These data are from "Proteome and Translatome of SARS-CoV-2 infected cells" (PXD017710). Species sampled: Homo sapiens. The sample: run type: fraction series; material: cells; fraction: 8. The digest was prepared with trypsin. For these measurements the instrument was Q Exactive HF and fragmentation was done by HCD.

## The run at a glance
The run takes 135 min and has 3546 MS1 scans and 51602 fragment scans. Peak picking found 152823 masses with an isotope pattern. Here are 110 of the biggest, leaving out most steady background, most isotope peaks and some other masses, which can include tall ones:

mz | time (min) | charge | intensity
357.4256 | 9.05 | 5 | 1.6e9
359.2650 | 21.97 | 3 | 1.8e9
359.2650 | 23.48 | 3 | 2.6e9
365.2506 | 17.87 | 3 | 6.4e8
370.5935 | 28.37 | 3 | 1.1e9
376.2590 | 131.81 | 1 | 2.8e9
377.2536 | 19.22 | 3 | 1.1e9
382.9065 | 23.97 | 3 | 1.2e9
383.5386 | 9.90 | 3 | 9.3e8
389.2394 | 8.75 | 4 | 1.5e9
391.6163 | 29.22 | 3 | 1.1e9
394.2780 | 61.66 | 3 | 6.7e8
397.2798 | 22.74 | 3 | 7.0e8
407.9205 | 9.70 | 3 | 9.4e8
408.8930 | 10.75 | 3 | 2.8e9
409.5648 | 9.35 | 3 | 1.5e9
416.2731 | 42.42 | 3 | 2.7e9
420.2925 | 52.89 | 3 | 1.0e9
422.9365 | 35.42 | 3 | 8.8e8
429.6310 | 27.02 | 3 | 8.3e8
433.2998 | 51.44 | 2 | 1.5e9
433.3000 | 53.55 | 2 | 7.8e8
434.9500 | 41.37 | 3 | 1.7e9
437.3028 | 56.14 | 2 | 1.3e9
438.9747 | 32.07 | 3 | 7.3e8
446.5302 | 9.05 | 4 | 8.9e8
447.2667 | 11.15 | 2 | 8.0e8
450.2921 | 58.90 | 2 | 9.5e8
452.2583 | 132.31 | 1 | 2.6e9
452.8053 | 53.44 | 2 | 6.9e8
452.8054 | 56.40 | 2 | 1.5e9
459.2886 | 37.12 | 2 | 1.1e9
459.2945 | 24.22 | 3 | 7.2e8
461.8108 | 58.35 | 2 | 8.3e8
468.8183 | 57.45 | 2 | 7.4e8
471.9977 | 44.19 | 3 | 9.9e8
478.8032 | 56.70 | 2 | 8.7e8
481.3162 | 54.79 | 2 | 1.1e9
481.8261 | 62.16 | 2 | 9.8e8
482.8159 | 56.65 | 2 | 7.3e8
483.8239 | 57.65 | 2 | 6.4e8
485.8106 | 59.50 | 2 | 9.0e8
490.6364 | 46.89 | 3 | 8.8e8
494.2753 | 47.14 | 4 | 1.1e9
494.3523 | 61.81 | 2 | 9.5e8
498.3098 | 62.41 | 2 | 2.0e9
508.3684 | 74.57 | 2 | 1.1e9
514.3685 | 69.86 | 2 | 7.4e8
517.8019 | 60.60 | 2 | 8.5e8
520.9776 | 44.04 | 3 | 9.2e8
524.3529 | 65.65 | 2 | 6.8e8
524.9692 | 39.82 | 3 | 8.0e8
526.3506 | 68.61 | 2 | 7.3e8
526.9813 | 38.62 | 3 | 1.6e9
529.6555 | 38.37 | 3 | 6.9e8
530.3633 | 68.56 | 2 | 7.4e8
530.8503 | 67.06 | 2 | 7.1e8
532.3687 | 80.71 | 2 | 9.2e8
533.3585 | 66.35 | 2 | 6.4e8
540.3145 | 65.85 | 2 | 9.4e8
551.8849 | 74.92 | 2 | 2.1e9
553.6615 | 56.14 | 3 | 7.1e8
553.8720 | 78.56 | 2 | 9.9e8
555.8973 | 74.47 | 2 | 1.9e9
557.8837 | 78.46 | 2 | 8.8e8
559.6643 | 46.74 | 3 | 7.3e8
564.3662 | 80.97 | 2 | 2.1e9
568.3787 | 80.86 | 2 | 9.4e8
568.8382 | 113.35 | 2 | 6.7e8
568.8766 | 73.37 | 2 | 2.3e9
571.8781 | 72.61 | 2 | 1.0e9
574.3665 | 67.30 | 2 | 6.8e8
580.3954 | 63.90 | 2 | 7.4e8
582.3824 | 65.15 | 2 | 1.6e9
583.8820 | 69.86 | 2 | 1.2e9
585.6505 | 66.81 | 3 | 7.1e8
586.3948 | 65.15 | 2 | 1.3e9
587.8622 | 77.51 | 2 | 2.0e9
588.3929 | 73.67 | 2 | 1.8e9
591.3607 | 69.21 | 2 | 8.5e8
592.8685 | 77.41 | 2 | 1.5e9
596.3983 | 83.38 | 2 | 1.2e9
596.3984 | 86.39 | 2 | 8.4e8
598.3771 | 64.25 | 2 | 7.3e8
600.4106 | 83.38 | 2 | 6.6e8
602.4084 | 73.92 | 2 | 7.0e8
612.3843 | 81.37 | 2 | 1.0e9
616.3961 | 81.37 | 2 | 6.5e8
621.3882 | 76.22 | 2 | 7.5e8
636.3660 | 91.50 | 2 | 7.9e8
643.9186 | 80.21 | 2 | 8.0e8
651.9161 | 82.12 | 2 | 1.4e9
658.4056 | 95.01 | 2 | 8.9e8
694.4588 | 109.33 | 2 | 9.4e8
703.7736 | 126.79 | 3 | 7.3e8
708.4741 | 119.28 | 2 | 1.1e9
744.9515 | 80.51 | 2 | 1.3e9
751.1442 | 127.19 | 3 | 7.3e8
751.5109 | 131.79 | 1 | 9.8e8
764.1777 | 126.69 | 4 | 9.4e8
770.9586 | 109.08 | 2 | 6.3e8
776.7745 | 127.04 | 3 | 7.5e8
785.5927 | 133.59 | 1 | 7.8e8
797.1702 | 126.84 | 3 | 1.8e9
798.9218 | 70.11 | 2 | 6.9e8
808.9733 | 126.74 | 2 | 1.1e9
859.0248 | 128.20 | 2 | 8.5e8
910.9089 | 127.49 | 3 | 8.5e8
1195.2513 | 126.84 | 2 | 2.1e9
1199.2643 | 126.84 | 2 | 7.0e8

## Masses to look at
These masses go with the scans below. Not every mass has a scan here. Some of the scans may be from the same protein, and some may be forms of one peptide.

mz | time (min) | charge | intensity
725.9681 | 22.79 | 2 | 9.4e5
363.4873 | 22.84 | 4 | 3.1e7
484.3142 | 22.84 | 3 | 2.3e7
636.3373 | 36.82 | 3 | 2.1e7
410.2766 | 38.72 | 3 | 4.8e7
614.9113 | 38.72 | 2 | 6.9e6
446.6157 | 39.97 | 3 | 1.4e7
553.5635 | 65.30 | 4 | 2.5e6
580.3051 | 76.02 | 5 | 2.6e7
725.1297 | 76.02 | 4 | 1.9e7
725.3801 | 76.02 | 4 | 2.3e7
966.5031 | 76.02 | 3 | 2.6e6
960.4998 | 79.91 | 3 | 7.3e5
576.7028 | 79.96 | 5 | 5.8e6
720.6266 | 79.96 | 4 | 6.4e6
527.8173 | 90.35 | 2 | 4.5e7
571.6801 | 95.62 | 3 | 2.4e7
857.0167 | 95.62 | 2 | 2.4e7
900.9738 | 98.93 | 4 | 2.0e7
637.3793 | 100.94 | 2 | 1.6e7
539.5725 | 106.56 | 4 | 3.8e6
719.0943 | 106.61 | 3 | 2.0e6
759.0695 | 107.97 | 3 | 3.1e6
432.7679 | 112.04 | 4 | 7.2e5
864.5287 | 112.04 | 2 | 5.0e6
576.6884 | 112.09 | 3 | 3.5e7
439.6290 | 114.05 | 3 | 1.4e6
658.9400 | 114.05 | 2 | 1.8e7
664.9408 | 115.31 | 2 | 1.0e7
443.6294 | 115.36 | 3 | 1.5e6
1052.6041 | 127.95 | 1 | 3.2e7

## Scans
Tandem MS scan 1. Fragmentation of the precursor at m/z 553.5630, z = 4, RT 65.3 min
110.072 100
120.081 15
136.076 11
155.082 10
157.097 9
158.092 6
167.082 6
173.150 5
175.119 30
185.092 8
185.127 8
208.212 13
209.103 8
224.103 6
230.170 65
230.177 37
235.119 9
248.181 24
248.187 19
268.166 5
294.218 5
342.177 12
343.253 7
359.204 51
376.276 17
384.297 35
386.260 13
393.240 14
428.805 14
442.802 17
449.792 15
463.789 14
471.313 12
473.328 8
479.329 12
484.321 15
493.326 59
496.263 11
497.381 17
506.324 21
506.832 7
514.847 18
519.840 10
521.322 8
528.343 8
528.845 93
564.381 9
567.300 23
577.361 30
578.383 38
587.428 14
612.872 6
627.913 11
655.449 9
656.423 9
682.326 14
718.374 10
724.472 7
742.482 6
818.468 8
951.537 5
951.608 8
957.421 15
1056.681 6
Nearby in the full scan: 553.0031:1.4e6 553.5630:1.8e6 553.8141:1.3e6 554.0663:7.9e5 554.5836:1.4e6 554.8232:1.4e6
Possible sequences:
* [TMT6plex]-K[TMT6plex]PSITAVVGSMDAHPSR (near certain)
Source protein: Protein argonaute-1 (AGO1, Q9UL18)
Annotation: imm H at 110.072, internal VG at 157.097, y1-NH3 at 158.092, internal PS-H2O at 167.082, y1 at 175.119, internal PS at 185.092, internal AH at 209.103, intact tag at 230.170, internal HP at 235.119, b1++ at 294.218, y3-NH3 at 342.177, y3 at 359.204, b3++ at 386.260, b4++ at 442.802, b5-H2O++ at 484.321, b5++ at 493.326, y4 at 496.263, b6-H2O++ at 519.840, b6++ at 528.845, y5 at 567.300, b7++ at 578.383, b1 at 587.428, b8++ at 627.913, b9++ at 656.423, y6 at 682.326, y9 at 957.421, b6 at 1056.681

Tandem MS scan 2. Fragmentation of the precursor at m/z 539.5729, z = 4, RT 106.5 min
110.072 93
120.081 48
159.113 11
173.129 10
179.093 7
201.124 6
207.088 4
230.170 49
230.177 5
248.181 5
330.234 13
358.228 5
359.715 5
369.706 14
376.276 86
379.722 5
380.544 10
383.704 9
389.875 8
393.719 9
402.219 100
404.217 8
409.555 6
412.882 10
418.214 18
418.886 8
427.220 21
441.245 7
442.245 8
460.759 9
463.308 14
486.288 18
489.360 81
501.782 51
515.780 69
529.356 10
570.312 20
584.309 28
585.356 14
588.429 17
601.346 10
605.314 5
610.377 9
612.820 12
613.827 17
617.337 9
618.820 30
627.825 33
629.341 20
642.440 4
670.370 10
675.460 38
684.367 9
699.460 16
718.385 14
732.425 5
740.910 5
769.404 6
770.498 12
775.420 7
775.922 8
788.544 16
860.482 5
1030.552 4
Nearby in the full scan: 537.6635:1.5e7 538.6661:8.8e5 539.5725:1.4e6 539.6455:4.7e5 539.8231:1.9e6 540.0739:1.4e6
Possible sequences:
* [TMT6plex]-GDVREPFHSILSVLK[TMT6plex] (near certain)
Source protein: NAD(P)H-hydrate epimerase (NAXE, Q8NCW5)
Annotation: imm H at 110.072, imm F at 120.081, internal SI-CO at 173.129, internal SI at 201.124, intact tag at 230.170, y1 at 376.276, b8+++ at 389.875, b5++ at 393.719, b2 at 402.219, b9+++ at 418.886, b6++ at 442.245, y2 at 489.360, b7++ at 515.780, b8++ at 584.309, y13+++ at 585.356, y3 at 588.429, b9-H2O++ at 618.820, b9++ at 627.825, y4 at 675.460, b10++ at 684.367, b11++ at 740.910, b5-NH3 at 769.404, b12-H2O++ at 775.420, b12-H2O++ M+1 at 775.922, y5 at 788.544, b7 at 1030.552

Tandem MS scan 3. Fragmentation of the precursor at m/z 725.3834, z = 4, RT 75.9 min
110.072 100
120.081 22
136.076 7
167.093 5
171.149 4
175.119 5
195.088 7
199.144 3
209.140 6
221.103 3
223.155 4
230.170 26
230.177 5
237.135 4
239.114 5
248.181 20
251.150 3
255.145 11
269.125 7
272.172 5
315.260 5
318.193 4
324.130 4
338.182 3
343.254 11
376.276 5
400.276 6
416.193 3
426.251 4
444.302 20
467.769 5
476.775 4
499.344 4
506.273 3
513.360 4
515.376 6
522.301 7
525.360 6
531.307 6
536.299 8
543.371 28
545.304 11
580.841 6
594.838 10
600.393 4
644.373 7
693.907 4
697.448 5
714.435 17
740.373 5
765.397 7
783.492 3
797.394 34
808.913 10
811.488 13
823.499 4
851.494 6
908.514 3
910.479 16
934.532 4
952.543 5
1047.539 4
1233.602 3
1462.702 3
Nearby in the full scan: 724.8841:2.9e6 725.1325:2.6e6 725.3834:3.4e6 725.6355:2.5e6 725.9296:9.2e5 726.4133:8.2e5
Possible sequences:
* [TMT6plex]-LGISNHTHVVVYDGEHLGSFYAPR as its M+1 isotope (near certain)
Source protein: Thiosulfate sulfurtransferase (TST, Q16762)
Annotation: imm H at 110.072, imm F at 120.081, imm Y at 136.076, internal VV-CO at 171.149, y1 at 175.119, internal VV at 199.144, internal HV-CO at 209.140, internal HT-H2O at 221.103, internal HL-CO at 223.155, intact tag at 230.170, internal HV at 237.135, internal HT at 239.114, internal HL at 251.150, y2-NH3 at 255.145, y2 at 272.172, a1 at 315.260, internal GEH at 324.130, internal THV at 338.182, b1 at 343.254, b2 at 400.276, b6++ at 426.251, b7-H2O++ at 467.769, b7++ at 476.775, y4 at 506.273, b3 at 513.360, b8-H2O++ at 536.299, b8++ at 545.304, b9++ at 594.838, b4 at 600.393, b10++ at 644.373, b11++ at 693.907, b5 at 714.435, y6 at 740.373, y7 at 797.394, a6 at 823.499, b6 at 851.494, y8 at 910.479, b7-H2O at 934.532, b7 at 952.543, y9 at 1047.539, y11 at 1233.602

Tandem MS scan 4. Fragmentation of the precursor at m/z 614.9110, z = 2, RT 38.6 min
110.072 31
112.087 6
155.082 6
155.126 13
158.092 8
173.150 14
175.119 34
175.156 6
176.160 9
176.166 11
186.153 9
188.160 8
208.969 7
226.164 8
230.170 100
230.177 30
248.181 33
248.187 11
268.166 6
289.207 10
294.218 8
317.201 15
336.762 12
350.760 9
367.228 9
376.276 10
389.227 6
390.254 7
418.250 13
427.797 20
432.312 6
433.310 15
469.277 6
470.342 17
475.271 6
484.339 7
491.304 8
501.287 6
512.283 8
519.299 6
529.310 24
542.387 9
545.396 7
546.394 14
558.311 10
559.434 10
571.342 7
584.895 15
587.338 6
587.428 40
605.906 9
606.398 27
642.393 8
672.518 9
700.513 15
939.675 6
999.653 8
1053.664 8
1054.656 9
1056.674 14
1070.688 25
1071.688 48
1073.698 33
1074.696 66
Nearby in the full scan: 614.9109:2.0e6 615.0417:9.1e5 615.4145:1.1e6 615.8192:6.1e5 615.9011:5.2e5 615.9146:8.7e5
Possible sequences:
* [TMT6plex]-K[TMT6plex]IPGISR (near certain)
Source protein: GMP synthase [glutamine-hydrolyzing] (GMPS, P49915)
Annotation: imm R-NH3 at 112.087, y1-NH3 at 158.092, y1 at 175.119, intact tag at 230.170, internal IPG at 268.166, b4++ at 427.797, b5++ at 484.339, y5-NH3 at 512.283, y5 at 529.310, a1 at 559.434, b1 at 587.428, parent-H2O++ at 605.906, parent-NH3++ at 606.398, y6 at 642.393, a2 at 672.518, b2 at 700.513

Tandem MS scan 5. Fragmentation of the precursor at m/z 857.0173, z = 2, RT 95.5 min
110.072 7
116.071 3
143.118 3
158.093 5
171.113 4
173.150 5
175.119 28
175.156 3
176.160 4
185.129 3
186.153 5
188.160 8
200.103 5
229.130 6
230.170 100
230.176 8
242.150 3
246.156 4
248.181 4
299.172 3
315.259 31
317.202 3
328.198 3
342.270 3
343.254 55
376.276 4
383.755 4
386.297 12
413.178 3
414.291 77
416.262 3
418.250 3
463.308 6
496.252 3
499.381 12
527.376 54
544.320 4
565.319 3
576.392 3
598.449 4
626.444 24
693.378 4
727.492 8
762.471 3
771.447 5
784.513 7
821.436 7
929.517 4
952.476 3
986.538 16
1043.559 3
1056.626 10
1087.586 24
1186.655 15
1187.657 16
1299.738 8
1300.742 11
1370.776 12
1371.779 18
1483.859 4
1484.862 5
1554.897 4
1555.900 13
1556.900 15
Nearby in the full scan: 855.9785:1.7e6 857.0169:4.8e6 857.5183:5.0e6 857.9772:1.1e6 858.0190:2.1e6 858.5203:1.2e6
Possible sequences:
* [TMT6plex]-LALVTGASGGIGAAVAR (near certain)
Source protein: Dehydrogenase/reductase SDR family member 11 (DHRS11, Q6UWP2)
Annotation: internal GI-CO at 143.118, y1-NH3 at 158.093, internal GI at 171.113, y1 at 175.119, internal AL at 185.129, internal GAA at 200.103, y2-NH3 at 229.130, intact tag at 230.170, internal IGA at 242.150, y2 at 246.156, internal GIGA at 299.172, a1 at 315.259, y3-NH3 at 328.198, b1 at 343.254, a2 at 386.297, b2 at 414.291, y4 at 416.262, a3 at 499.381, b3 at 527.376, y6 at 544.320, a4 at 598.449, b4 at 626.444, b5 at 727.492, y9 at 771.447, b6 at 784.513, y11 at 929.517, y12 at 986.538, b10 at 1056.626, y13 at 1087.586, y14 at 1186.655, y14 M+1 at 1187.657, y15 at 1299.738, y15 M+1 at 1300.742, y16 at 1370.776, y16 M+1 at 1371.779

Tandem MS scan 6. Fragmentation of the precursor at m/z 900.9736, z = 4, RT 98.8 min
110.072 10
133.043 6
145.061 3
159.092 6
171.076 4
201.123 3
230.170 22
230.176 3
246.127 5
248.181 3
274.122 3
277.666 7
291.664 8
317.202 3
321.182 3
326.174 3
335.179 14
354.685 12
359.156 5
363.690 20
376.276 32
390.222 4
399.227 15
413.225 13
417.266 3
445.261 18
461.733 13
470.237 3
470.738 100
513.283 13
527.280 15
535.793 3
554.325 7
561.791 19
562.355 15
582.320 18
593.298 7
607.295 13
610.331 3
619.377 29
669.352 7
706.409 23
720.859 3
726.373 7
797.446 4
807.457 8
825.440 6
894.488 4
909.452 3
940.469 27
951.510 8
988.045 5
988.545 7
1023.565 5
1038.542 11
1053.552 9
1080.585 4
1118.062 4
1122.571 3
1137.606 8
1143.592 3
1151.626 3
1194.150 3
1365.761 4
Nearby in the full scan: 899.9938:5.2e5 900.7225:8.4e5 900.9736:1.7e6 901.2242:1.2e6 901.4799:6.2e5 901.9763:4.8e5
Possible sequences:
* [TMT6plex]-SQHSGVDIC[Carbamidomethyl]INNAGLARPDTLLSGSTSGWK[TMT6plex] as its M+1 isotope (near certain)
Source protein: Dehydrogenase/reductase SDR family member 11 (DHRS11, Q6UWP2)
Annotation: imm H at 110.072, imm C(cam) at 133.043, internal SG at 145.061, imm W at 159.092, internal LS at 201.123, intact tag at 230.170, internal IC[Carbamidomethyl]-CO at 246.127, internal IC[Carbamidomethyl] at 274.122, b3++ at 291.664, b1 at 317.202, b4-H2O++ at 326.174, b4++ at 335.179, b5-H2O++ at 354.685, internal SGVD at 359.156, b5++ at 363.690, y1 at 376.276, b6++ at 413.225, a2 at 417.266, b2 at 445.261, b7-H2O++ at 461.733, internal RPDT at 470.237, b7++ at 470.738, b8++ at 527.280, a3 at 554.325, y2 at 562.355, b3 at 582.320, b9++ at 607.295, y3 at 619.377, b4 at 669.352, y4 at 706.409, b11++ at 720.859, b5 at 726.373, a6 at 797.446, y5 at 807.457, b6 at 825.440, y6 at 894.488, b7 at 940.469, y7 at 951.510, y17++ at 988.045, y17++ M+1 at 988.545, y18++ at 1023.565, y8 at 1038.542, b8 at 1053.552, y19++ at 1080.585, b19++ at 1118.062, y20++ at 1137.606, y9 at 1151.626, y21++ at 1194.150, y11 at 1365.761

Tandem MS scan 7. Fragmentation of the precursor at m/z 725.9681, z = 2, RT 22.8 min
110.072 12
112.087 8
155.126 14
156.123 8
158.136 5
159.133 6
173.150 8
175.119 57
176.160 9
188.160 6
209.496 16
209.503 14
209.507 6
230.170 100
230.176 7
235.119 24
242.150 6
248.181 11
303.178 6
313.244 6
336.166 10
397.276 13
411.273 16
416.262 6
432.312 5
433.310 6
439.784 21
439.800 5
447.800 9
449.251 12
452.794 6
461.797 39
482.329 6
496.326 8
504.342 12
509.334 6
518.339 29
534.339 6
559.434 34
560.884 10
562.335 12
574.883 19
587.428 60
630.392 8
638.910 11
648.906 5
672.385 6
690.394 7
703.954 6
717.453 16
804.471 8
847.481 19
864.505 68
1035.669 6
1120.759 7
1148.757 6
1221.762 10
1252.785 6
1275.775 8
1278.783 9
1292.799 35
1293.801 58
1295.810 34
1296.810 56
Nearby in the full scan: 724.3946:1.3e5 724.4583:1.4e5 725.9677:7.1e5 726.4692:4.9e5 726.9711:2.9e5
Possible sequences:
* [TMT6plex]-K[TMT6plex]PHTLLQR (near certain)
Source protein: GMP synthase [glutamine-hydrolyzing] (GMPS, P49915)
Annotation: imm H at 110.072, imm R-NH3 at 112.087, y1 at 175.119, intact tag at 230.170, y2 at 303.178, internal PHT at 336.166, y3 at 416.262, internal PHTL at 449.251, b4-H2O++ at 452.794, b4++ at 461.797, b5-H2O++ at 509.334, b5++ at 518.339, a1 at 559.434, internal PHTLL at 562.335, b6++ at 574.883, b1 at 587.428, y5 at 630.392, b7++ at 638.910, internal PHTLLQ at 690.394, parent-NH3++ at 717.453, y7-NH3 at 847.481, y7 at 864.505, b5 at 1035.669, a6 at 1120.759, b6 at 1148.757

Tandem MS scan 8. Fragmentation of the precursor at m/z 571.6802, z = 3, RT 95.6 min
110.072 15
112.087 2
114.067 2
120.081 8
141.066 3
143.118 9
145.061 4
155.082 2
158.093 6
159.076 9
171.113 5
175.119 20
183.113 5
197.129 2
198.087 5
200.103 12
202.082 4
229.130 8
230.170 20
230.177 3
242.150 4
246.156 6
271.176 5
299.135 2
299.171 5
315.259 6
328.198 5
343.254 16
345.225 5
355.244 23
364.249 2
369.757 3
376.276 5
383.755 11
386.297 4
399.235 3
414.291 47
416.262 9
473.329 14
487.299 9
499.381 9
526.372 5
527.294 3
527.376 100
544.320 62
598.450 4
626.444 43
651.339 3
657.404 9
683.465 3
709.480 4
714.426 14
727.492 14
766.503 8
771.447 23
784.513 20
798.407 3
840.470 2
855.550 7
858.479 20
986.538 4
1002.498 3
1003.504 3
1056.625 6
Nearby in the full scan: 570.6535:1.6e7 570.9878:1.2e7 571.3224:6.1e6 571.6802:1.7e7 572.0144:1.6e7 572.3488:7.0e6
Same neutral mass as scan 5, at another charge and at about the same time. The peaks in common include scan 5's b6, b10, y1, y2, y4, y6, y9 and y12.
Possible sequences:
* [TMT6plex]-LALVTGASGGIGAAVAR (near certain)
Source protein: Dehydrogenase/reductase SDR family member 11 (DHRS11, Q6UWP2)
Annotation: imm R-NH3 at 112.087, internal TG-H2O at 141.066, internal GI-CO at 143.118, internal SG at 145.061, y1-NH3 at 158.093, internal TG at 159.076, internal GI at 171.113, y1 at 175.119, internal GAA at 200.103, internal SGG at 202.082, y2-NH3 at 229.130, intact tag at 230.170, internal IGA at 242.150, y2 at 246.156, internal GIGA at 299.171, a1 at 315.259, y3-NH3 at 328.198, b1 at 343.254, y3 at 345.225, a2 at 386.297, y4-NH3 at 399.235, b2 at 414.291, y4 at 416.262, y5 at 487.299, a3 at 499.381, y6-NH3 at 527.294, b3 at 527.376, y6 at 544.320, a4 at 598.450, b4 at 626.444, y7 at 657.404, b5-H2O at 709.480, y8 at 714.426, b5 at 727.492, b6-H2O at 766.503, y9 at 771.447, b6 at 784.513, y10-H2O at 840.470, b7 at 855.550, y10 at 858.479, y12 at 986.538, b10 at 1056.625

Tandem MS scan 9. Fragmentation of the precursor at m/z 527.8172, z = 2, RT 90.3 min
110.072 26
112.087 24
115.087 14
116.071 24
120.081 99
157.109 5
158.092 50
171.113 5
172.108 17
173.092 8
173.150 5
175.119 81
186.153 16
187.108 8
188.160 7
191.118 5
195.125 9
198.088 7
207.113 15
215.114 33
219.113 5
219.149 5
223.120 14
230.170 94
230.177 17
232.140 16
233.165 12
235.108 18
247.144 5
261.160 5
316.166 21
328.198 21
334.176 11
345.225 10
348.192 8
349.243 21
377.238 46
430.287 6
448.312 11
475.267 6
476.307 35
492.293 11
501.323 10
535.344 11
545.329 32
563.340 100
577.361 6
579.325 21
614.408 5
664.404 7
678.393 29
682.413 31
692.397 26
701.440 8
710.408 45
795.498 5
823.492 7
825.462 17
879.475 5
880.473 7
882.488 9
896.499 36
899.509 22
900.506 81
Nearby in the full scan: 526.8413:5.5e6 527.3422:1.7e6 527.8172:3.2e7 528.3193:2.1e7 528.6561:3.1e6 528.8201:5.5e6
Possible sequences:
* [TMT6plex]-FVSFLGR (near certain)
Source protein: Importin subunit alpha-1 (KPNA2, P52292)
Annotation: imm R-NH3 at 112.087, imm F at 120.081, y1-H2O at 157.109, y1-NH3 at 158.092, internal LG at 171.113, y1 at 175.119, internal VS at 187.108, internal SF-CO at 207.113, y2-NH3 at 215.114, intact tag at 230.170, y2 at 232.140, internal FL-CO at 233.165, internal SF at 235.108, internal FL at 261.160, internal VSF-H2O at 316.166, y3-NH3 at 328.198, internal VSF at 334.176, y3 at 345.225, internal SFL at 348.192, a1 at 349.243, b1 at 377.238, a2 at 448.312, y4-NH3 at 475.267, b2 at 476.307, y4 at 492.293, a3 at 535.344, b3-H2O at 545.329, b3 at 563.340, y5 at 579.325, y6 at 678.393, a4 at 682.413, b4-H2O at 692.397, b4 at 710.408, a5 at 795.498, b5 at 823.492

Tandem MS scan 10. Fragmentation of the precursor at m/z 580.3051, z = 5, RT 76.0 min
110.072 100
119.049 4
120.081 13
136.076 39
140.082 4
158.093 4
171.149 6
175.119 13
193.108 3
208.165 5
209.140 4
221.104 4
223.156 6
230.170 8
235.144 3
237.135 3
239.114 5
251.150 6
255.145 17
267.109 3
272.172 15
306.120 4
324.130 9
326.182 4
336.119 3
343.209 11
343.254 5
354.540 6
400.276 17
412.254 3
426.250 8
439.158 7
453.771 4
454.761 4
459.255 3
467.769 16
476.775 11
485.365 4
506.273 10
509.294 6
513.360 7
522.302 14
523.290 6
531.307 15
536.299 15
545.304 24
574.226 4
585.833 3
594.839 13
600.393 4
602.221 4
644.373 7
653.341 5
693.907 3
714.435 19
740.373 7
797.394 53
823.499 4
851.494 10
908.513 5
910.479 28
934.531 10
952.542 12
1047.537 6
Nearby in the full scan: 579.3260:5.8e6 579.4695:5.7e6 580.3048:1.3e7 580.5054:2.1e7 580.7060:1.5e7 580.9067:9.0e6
Possible sequences:
* [TMT6plex]-LGISNHTHVVVYDGEHLGSFYAPR (near certain)
Source protein: Thiosulfate sulfurtransferase (TST, Q16762)
Annotation: imm H at 110.072, imm F at 120.081, imm Y at 136.076, y1-NH3 at 158.093, y1 at 175.119, internal HV-CO at 209.140, internal HT-H2O at 221.104, internal HL-CO at 223.156, intact tag at 230.170, internal HV at 237.135, internal HT at 239.114, internal HL at 251.150, y2-NH3 at 255.145, internal EH at 267.109, y2 at 272.172, internal GEH-H2O at 306.120, internal GEH at 324.130, y3-NH3 at 326.182, internal YDG at 336.119, y3 at 343.209, b1 at 343.254, b2 at 400.276, b6++ at 426.250, internal DGEH at 439.158, b7-H2O++ at 467.769, b7++ at 476.775, a3 at 485.365, y4 at 506.273, b3 at 513.360, b8-H2O++ at 536.299, b8++ at 545.304, b9-H2O++ at 585.833, b9++ at 594.839, b4 at 600.393, b10++ at 644.373, y5 at 653.341, b11++ at 693.907, b5 at 714.435, y6 at 740.373, y7 at 797.394, a6 at 823.499, b6 at 851.494, y8 at 910.479, b7-H2O at 934.531, b7 at 952.542, y9 at 1047.537

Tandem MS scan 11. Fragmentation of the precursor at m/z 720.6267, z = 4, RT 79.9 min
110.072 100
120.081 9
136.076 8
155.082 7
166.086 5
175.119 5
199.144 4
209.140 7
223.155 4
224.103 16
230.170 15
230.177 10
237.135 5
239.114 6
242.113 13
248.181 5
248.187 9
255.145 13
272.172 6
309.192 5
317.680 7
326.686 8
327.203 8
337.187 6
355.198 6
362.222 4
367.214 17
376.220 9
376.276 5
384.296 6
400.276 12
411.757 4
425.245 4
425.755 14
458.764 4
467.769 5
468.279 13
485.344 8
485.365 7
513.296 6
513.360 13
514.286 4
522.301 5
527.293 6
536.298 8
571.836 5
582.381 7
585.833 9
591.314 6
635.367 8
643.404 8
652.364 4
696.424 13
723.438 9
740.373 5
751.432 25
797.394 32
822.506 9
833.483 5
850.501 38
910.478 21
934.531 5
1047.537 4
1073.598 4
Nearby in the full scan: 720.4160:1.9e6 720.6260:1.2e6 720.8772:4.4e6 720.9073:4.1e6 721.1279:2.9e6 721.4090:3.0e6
Against scan 10, this peptide measures about 18.01 Da lighter. The peaks in common include scan 10's b2, b3, y1, y2, y6, y7, y8 and y9. Shifted by that mass, divided by the ion's charge: scan 10's b4 to 582.381, b5 to 696.424, b6 to 833.483, b7 to 934.531, b7++ to 467.769.
Possible sequences:
* [TMT6plex]-LGIS[Dehydrated]NHTHVVVYDGEHLGSFYAPR (very likely)
Source protein: Thiosulfate sulfurtransferase (TST, Q16762)
Annotation: imm H at 110.072, imm F at 120.081, imm Y at 136.076, y1 at 175.119, internal VV at 199.144, internal HV-CO at 209.140, intact tag at 230.170, internal HV at 237.135, internal HT at 239.114, y2-NH3 at 255.145, y2 at 272.172, b2 at 400.276, b7-H2O++ at 458.764, b7++ at 467.769, a3 at 485.365, b3 at 513.360, b8-H2O++ at 527.293, b8++ at 536.298, b4 at 582.381, b9++ at 585.833, b10++ at 635.367, b5 at 696.424, y6 at 740.373, y7 at 797.394, b6 at 833.483, y8 at 910.478, b7 at 934.531, y9 at 1047.537

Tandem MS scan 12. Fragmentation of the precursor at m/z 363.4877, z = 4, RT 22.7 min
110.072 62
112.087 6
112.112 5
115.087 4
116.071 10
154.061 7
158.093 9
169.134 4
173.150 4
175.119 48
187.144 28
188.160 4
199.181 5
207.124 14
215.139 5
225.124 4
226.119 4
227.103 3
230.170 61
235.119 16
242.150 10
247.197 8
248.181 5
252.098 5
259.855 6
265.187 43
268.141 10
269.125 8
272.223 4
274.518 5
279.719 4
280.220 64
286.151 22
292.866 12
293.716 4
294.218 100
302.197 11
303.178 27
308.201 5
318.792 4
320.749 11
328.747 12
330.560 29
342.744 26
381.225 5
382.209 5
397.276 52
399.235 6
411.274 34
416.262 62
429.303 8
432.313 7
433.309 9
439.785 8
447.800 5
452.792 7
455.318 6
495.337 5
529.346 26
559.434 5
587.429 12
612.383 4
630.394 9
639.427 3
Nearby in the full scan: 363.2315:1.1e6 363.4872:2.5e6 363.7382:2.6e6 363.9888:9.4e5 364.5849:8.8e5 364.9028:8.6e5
Same neutral mass as scan 7, in a different charge state and at about the same time. The peaks in common include that scan's b1, y1, y2, y3 and y5.
Possible sequences:
* [TMT6plex]-K[TMT6plex]PHTLLQR (near certain)
Source protein: GMP synthase [glutamine-hydrolyzing] (GMPS, P49915)
Annotation: imm H at 110.072, imm R-NH3 at 112.087, y1-NH3 at 158.093, y1 at 175.119, internal TL-CO at 187.144, internal PH-CO at 207.124, internal TL at 215.139, intact tag at 230.170, internal PH at 235.119, internal LQ at 242.150, b3+++ at 274.518, y2-NH3 at 286.151, b1++ at 294.218, y2 at 303.178, b4+++ at 308.201, b2++ at 342.744, y3-NH3 at 399.235, b3++ at 411.274, y3 at 416.262, b4-H2O++ at 452.792, y4 at 529.346, a1 at 559.434, b1 at 587.429, y5-H2O at 612.383, y5 at 630.394

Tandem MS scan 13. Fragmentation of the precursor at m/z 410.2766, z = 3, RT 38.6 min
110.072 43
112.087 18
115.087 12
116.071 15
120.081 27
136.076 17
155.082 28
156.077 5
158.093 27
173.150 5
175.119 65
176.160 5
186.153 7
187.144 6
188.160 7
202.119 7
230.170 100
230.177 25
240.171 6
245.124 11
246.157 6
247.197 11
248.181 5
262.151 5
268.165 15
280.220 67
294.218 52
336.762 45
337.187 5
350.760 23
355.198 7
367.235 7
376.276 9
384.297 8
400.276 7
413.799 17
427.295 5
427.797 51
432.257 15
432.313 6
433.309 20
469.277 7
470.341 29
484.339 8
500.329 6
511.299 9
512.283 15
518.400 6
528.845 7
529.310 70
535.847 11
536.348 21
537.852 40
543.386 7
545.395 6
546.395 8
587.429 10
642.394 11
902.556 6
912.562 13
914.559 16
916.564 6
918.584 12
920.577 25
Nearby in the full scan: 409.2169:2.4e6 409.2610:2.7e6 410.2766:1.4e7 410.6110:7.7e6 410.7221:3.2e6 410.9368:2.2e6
Same neutral mass as scan 4, at another charge and at about the same time. The peaks in common include scan 4's b1, b4++, b5++, y1, y5 and y6.
Possible sequences:
* [TMT6plex]-K[TMT6plex]IPGISR (near certain)
Source protein: GMP synthase [glutamine-hydrolyzing] (GMPS, P49915)
Annotation: imm R-NH3 at 112.087, y1-NH3 at 158.093, y1 at 175.119, intact tag at 230.170, y2-NH3 at 245.124, y2 at 262.151, internal IPG at 268.165, b1++ at 294.218, b2++ at 350.760, internal PGIS at 355.198, b4++ at 427.797, y4 at 432.257, b5++ at 484.339, y5-H2O at 511.299, y5-NH3 at 512.283, y5 at 529.310, b1 at 587.429, y6 at 642.394

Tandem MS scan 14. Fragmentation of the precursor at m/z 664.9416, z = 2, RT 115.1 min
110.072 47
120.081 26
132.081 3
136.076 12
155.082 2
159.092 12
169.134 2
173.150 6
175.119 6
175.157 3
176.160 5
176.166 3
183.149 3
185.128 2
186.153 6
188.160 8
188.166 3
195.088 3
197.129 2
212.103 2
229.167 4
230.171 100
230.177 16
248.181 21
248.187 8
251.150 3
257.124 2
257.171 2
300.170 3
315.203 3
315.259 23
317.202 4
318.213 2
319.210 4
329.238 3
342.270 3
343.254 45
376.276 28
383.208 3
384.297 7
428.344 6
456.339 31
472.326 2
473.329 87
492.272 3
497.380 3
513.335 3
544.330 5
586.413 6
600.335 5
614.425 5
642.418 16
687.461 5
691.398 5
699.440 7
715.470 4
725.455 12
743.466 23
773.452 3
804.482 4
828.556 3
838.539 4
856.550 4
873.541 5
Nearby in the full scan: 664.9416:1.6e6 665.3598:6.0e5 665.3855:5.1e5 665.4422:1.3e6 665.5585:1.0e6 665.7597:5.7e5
Possible sequences:
* [TMT6plex]-LLWTIPK[TMT6plex] (near certain)
Source protein: Rho GTPase-activating protein 18 (ARHGAP18, Q8N392)
Annotation: imm W at 159.092, intact tag at 230.171, internal LW at 300.170, a1 at 315.259, b1 at 343.254, y1 at 376.276, a2 at 428.344, b2 at 456.339, y2 at 473.329, y3 at 586.413, a3 at 614.425, b3 at 642.418, y4 at 687.461, a4 at 715.470, b4-H2O at 725.455, b4 at 743.466, a5 at 828.556, b5-H2O at 838.539, b5 at 856.550, y5 at 873.541

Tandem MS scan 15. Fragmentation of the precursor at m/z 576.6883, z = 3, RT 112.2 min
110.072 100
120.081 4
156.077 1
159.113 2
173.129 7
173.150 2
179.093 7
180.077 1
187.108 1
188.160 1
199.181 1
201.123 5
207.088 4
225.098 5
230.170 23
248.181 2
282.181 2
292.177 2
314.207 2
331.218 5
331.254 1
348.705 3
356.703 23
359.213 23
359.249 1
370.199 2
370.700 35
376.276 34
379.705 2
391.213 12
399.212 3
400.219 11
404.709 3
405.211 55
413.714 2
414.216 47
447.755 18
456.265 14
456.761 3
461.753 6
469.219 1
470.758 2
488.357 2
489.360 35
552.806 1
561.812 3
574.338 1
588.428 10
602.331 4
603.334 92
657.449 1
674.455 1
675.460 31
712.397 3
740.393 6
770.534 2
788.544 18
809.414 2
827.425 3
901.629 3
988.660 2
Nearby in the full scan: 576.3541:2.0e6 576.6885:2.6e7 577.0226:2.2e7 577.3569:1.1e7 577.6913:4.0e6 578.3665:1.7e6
Relative to scan 2, the neutral mass is about 427.22 Da lighter. Recurring here: that scan's y1, y2, y3, y4 and y5. Shifted by that mass, divided by the ion's charge: that scan's b7 to 603.334 (b3 here), b8++ to 370.700 (b4++ here), b9++ to 414.216 (b5++ here), b10++ to 470.758 (b6++ here).
Possible sequences:
* [TMT6plex]-EPFHSILSVLK[TMT6plex] (near certain)
Source protein: NAD(P)H-hydrate epimerase (NAXE, Q8NCW5)
Annotation: imm H at 110.072, imm F at 120.081, internal SV-CO at 159.113, internal SI-CO at 173.129, internal SV at 187.108, internal SI at 201.123, internal HS-H2O at 207.088, internal HS at 225.098, intact tag at 230.170, internal SIL at 314.207, a1 at 331.218, b1 at 359.213, y1-NH3 at 359.249, b4++ at 370.700, y1 at 376.276, b5-H2O++ at 405.211, b5++ at 414.216, b2 at 456.265, b6-H2O++ at 461.753, internal PFHS at 469.219, b6++ at 470.758, y2 at 489.360, b8-H2O++ at 561.812, y3 at 588.428, b3 at 603.334, y4-H2O at 657.449, y4 at 675.460, a4 at 712.397, b4 at 740.393, y5-H2O at 770.534, y5 at 788.544, b5-H2O at 809.414, b5 at 827.425, y6 at 901.629, y7 at 988.660

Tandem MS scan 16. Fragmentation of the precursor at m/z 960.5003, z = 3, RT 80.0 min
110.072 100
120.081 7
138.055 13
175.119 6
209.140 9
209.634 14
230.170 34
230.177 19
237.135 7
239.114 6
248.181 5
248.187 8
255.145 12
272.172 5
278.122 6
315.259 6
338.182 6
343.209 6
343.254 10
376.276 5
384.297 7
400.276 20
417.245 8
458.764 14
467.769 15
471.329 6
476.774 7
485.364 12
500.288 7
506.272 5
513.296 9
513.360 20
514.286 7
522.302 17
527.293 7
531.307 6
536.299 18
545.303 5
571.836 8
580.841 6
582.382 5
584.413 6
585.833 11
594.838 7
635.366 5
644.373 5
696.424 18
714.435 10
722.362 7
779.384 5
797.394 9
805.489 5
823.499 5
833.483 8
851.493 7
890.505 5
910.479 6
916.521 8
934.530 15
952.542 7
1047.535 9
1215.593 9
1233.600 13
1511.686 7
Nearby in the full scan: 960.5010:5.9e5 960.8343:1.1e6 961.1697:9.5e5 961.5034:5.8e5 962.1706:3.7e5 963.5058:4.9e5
Same neutral mass and time as scan 11, whose b7++, b8++, b9++, b10++, y2, y7, y8 and y9 recur. So this is probably the same peptide, though this scan can't settle it alone.
Possible sequences: not identified

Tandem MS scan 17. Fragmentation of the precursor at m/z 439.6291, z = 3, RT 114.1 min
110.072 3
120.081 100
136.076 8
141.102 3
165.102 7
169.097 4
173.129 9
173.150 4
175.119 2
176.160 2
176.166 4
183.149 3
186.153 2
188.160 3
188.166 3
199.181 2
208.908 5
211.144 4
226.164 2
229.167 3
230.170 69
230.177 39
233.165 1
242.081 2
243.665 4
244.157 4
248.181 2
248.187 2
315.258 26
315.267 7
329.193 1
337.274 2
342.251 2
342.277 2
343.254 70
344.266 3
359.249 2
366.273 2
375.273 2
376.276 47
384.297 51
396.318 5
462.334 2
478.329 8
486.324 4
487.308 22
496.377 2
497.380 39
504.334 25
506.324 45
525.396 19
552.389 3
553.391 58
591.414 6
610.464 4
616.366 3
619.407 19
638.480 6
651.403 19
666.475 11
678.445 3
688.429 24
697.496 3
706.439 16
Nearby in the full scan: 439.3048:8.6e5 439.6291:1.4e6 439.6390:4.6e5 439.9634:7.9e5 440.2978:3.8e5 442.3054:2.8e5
Possible sequences:
* [TMT6plex]-IPLIFQK[TMT6plex] (very likely)
Source protein: Rho GTPase-activating protein 18 (ARHGAP18, Q8N392)
Annotation: imm F at 120.081, internal PL-CO at 183.149, internal PL at 211.144, intact tag at 230.170, y2-NH3++ at 244.157, a1 at 315.258, b1 at 343.254, y1-NH3 at 359.249, y1 at 376.276, y2-H2O at 486.324, y2-NH3 at 487.308, y2 at 504.334, a3 at 525.396, b3 at 553.391, a4 at 638.480, y3 at 651.403, b4 at 666.475

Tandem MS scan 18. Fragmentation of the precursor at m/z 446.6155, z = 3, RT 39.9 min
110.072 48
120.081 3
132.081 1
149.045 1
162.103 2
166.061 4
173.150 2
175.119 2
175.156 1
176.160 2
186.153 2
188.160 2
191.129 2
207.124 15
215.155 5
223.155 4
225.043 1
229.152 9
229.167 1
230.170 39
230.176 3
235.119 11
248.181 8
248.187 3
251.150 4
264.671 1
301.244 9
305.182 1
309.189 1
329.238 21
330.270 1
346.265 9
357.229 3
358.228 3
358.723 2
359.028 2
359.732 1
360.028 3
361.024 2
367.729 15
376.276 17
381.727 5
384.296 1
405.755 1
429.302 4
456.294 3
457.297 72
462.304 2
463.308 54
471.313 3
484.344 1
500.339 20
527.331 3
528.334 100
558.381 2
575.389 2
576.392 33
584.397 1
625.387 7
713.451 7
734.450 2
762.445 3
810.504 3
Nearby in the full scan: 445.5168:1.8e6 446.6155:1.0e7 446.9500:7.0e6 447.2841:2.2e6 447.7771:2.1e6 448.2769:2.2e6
Possible sequences:
* [TMT6plex]-VQAPHLSK[TMT6plex] (near certain)
Source protein: Rho GTPase-activating protein 18 (ARHGAP18, Q8N392)
Annotation: imm H at 110.072, internal PH-CO at 207.124, y2-H2O++ at 223.155, intact tag at 230.170, internal PH at 235.119, internal HL at 251.150, a1 at 301.244, b1 at 329.238, y4++ at 357.229, y1 at 376.276, b5++ at 381.727, y5++ at 405.755, a2 at 429.302, b2 at 457.297, y2 at 463.308, a3 at 500.339, b3 at 528.334, y3-H2O at 558.381, y3 at 576.392, b4 at 625.387, y4 at 713.451, a5 at 734.450, b5 at 762.445, y5 at 810.504

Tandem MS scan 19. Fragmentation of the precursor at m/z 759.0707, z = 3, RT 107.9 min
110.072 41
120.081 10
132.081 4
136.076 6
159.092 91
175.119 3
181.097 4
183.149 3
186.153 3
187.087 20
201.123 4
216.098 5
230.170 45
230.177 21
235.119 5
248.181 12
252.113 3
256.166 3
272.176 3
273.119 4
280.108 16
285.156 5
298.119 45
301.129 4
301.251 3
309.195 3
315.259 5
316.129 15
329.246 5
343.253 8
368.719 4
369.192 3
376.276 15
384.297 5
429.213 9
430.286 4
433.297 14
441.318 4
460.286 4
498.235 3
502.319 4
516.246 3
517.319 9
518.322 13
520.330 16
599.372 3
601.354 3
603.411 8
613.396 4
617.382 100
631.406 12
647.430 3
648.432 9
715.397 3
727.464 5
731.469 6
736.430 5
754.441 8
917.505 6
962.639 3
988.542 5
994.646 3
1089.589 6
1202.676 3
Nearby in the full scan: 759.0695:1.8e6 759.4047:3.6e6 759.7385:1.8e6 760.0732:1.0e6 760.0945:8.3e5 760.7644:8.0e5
Possible sequences:
* [Acetyl]-SWLSSSQGVVLTAYHPSGK[TMT6plex] (near certain)
Source protein: Rho GTPase-activating protein 18 (ARHGAP18, Q8N392)
Annotation: imm H at 110.072, imm Y at 136.076, imm W at 159.092, internal LS at 201.123, internal SQ at 216.098, intact tag at 230.170, internal HP at 235.119, internal GVV at 256.166, internal SQG at 273.119, internal QGV at 285.156, b2-H2O at 298.119, internal YH at 301.129, y4++ at 309.195, b2 at 316.129, y5-H2O++ at 368.719, y1 at 376.276, b3 at 429.213, y2 at 433.297, b4-H2O at 498.235, y3-H2O at 502.319, b4 at 516.246, y3 at 520.330, y4-H2O at 599.372, y4 at 617.382, y5-H2O at 736.430, y5 at 754.441, y6 at 917.505, y7 at 988.542, y8 at 1089.589, y9 at 1202.676

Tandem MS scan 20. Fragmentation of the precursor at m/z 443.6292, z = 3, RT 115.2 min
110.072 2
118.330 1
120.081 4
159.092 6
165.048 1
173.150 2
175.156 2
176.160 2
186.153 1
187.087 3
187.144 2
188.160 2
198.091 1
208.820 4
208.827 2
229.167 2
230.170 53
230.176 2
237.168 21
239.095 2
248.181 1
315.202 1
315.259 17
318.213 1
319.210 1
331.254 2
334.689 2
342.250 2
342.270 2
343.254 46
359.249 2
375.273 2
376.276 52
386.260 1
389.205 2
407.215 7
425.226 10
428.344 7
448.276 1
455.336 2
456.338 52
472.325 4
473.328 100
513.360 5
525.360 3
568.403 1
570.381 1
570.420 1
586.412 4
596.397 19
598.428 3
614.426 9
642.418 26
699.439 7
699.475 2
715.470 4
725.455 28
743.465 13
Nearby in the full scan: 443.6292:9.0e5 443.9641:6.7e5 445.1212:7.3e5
Same neutral mass as scan 14, at another charge and at about the same time. Shared peaks include scan 14's b1, b2, b3, b4, y1, y2 and y3.
Possible sequences:
* [TMT6plex]-LLWTIPK[TMT6plex] (near certain)
Source protein: Rho GTPase-activating protein 18 (ARHGAP18, Q8N392)
Annotation: imm W at 159.092, intact tag at 230.170, y2++ at 237.168, a1 at 315.259, b1 at 343.254, y1-NH3 at 359.249, y1 at 376.276, a2 at 428.344, b2 at 456.338, y2 at 473.328, y3-H2O at 568.403, y3 at 586.412, a3 at 614.426, b3 at 642.418, a4 at 715.470, b4-H2O at 725.455, b4 at 743.465

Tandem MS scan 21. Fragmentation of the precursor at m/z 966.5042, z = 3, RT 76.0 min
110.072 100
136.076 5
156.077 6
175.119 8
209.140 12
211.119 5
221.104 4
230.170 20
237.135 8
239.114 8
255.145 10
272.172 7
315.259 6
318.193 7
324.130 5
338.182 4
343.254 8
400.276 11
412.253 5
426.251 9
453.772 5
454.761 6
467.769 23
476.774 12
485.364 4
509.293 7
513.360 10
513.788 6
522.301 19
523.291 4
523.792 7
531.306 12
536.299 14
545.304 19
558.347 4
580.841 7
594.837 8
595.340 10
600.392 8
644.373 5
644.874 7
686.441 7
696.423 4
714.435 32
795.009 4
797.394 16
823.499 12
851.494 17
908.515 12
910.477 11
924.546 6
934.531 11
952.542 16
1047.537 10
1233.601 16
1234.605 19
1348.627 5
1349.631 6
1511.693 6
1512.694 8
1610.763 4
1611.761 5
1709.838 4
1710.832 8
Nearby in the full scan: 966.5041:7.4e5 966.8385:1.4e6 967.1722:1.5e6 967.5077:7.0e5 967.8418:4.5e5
The same neutral mass as scan 10, in a different charge state and at about the same time. Recurring here: scan 10's b8++, b9++, b10++, y1, y2, y7, y8 and y9.
Possible sequences:
* [TMT6plex]-LGISNHTHVVVYDGEHLGSFYAPR (near certain)
Source protein: Thiosulfate sulfurtransferase (TST, Q16762)
Annotation: imm H at 110.072, imm Y at 136.076, y1 at 175.119, internal HV-CO at 209.140, internal HT-CO at 211.119, internal HT-H2O at 221.104, intact tag at 230.170, internal HV at 237.135, internal HT at 239.114, y2-NH3 at 255.145, y2 at 272.172, a1 at 315.259, internal GEH at 324.130, internal THV at 338.182, b1 at 343.254, b2 at 400.276, b6++ at 426.251, b7-H2O++ at 467.769, b7++ at 476.774, a3 at 485.364, b3 at 513.360, b8-H2O++ at 536.299, b8++ at 545.304, b9++ at 594.837, b9++ M+1 at 595.340, b4 at 600.392, b10++ at 644.373, b10++ M+1 at 644.874, a5 at 686.441, b5-H2O at 696.423, b5 at 714.435, y7 at 797.394, a6 at 823.499, b6 at 851.494, y8 at 910.477, a7 at 924.546, b7-H2O at 934.531, b7 at 952.542, y9 at 1047.537, y11 at 1233.601, y11 M+1 at 1234.605, y12 at 1348.627, y12 M+1 at 1349.631, y13 at 1511.693, y13 M+1 at 1512.694, y14 at 1610.763, y14 M+1 at 1611.761, y15 at 1709.838, y15 M+1 at 1710.832

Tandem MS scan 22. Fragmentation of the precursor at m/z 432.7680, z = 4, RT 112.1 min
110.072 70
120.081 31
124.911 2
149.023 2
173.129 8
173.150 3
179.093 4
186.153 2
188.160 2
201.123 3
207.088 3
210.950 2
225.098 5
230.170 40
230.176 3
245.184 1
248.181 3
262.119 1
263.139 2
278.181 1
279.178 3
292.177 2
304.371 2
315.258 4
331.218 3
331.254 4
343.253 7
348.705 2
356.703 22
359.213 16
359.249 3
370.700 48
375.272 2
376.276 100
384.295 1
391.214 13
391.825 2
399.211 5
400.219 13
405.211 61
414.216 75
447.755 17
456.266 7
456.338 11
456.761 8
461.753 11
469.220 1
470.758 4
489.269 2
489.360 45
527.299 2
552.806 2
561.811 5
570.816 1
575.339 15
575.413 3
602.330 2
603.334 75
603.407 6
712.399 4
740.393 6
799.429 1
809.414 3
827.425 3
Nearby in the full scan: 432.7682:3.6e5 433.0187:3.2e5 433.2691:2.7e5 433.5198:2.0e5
Same neutral mass as scan 15, in a different charge state and at about the same time. Recurring here: that scan's b3, b4, b4++, b5, b5++, b6++, y1 and y2.
Possible sequences:
* [TMT6plex]-EPFHSILSVLK[TMT6plex] (near certain)
Source protein: NAD(P)H-hydrate epimerase (NAXE, Q8NCW5)
Annotation: imm H at 110.072, imm F at 120.081, internal SI-CO at 173.129, internal SI at 201.123, internal HS-H2O at 207.088, internal HS at 225.098, intact tag at 230.170, y2++ at 245.184, a1 at 331.218, b1 at 359.213, y1-NH3 at 359.249, b4++ at 370.700, y1 at 376.276, b5-H2O++ at 405.211, b5++ at 414.216, b2 at 456.266, b6-H2O++ at 461.753, internal PFHS at 469.220, b6++ at 470.758, y2 at 489.360, b7++ at 527.299, b8-H2O++ at 561.811, b8++ at 570.816, a3 at 575.339, b3 at 603.334, a4 at 712.399, b4 at 740.393, a5 at 799.429, b5-H2O at 809.414, b5 at 827.425

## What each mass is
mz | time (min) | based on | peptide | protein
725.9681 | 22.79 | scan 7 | [TMT6plex]-K[TMT6plex]PHTLLQR | GMPS
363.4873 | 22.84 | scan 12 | [TMT6plex]-K[TMT6plex]PHTLLQR | GMPS
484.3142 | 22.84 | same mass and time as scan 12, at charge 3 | [TMT6plex]-K[TMT6plex]PHTLLQR | GMPS
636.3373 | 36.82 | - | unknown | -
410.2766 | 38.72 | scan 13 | [TMT6plex]-K[TMT6plex]IPGISR | GMPS
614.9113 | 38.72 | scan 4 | [TMT6plex]-K[TMT6plex]IPGISR | GMPS
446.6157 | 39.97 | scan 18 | [TMT6plex]-VQAPHLSK[TMT6plex] | ARHGAP18
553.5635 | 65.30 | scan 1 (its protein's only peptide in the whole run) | [TMT6plex]-K[TMT6plex]PSITAVVGSMDAHPSR | AGO1 (rests on one peptide)
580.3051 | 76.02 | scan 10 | [TMT6plex]-LGISNHTHVVVYDGEHLGSFYAPR | TST
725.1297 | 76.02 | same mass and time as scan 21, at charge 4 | [TMT6plex]-LGISNHTHVVVYDGEHLGSFYAPR | TST
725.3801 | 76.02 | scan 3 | [TMT6plex]-LGISNHTHVVVYDGEHLGSFYAPR as its M+1 isotope | TST
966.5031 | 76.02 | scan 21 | [TMT6plex]-LGISNHTHVVVYDGEHLGSFYAPR | TST
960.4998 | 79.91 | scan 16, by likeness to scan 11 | [TMT6plex]-LGIS[Dehydrated]NHTHVVVYDGEHLGSFYAPR | TST
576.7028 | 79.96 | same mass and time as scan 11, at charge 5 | [TMT6plex]-LGIS[Dehydrated]NHTHVVVYDGEHLGSFYAPR | TST
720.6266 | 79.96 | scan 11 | [TMT6plex]-LGIS[Dehydrated]NHTHVVVYDGEHLGSFYAPR | TST
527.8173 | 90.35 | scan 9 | [TMT6plex]-FVSFLGR | KPNA2
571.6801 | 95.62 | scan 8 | [TMT6plex]-LALVTGASGGIGAAVAR | DHRS11
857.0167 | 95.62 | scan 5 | [TMT6plex]-LALVTGASGGIGAAVAR | DHRS11
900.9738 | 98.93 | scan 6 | [TMT6plex]-SQHSGVDIC[Carbamidomethyl]INNAGLARPDTLLSGSTSGWK[TMT6plex] as its M+1 isotope | DHRS11
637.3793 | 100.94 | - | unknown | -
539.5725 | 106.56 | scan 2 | [TMT6plex]-GDVREPFHSILSVLK[TMT6plex] | NAXE
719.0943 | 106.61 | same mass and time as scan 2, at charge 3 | [TMT6plex]-GDVREPFHSILSVLK[TMT6plex] | NAXE
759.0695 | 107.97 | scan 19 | [Acetyl]-SWLSSSQGVVLTAYHPSGK[TMT6plex] | ARHGAP18
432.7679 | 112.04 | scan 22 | [TMT6plex]-EPFHSILSVLK[TMT6plex] | NAXE
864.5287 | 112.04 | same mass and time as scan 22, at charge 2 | [TMT6plex]-EPFHSILSVLK[TMT6plex] | NAXE
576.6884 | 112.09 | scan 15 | [TMT6plex]-EPFHSILSVLK[TMT6plex] | NAXE
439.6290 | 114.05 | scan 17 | [TMT6plex]-IPLIFQK[TMT6plex] | ARHGAP18
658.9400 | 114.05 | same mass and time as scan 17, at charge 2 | [TMT6plex]-IPLIFQK[TMT6plex] | ARHGAP18
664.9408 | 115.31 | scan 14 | [TMT6plex]-LLWTIPK[TMT6plex] | ARHGAP18
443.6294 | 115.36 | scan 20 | [TMT6plex]-LLWTIPK[TMT6plex] | ARHGAP18
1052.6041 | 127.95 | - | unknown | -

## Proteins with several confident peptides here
- Scans 2, 15 and 22: 2 peptides of NAD(P)H-hydrate epimerase (NAXE, Q8NCW5). These scans cover residues 194-208 of its 288 residues.
- Scans 4, 7, 12 and 13: 2 peptides of GMP synthase [glutamine-hydrolyzing] (GMPS, P49915). These scans cover residues 478-485 and 671-677 of its 693 residues.
- Scans 5, 6 and 8: 2 peptides of Dehydrogenase/reductase SDR family member 11 (DHRS11, Q6UWP2). These scans cover residues 13-29 and 86-115 of its 260 residues.
- Scans 14, 17, 18, 19 and 20: 4 peptides of Rho GTPase-activating protein 18 (ARHGAP18, Q8N392). These scans cover residues 2-20, 342-348, 521-527 and 581-588 of its 663 residues.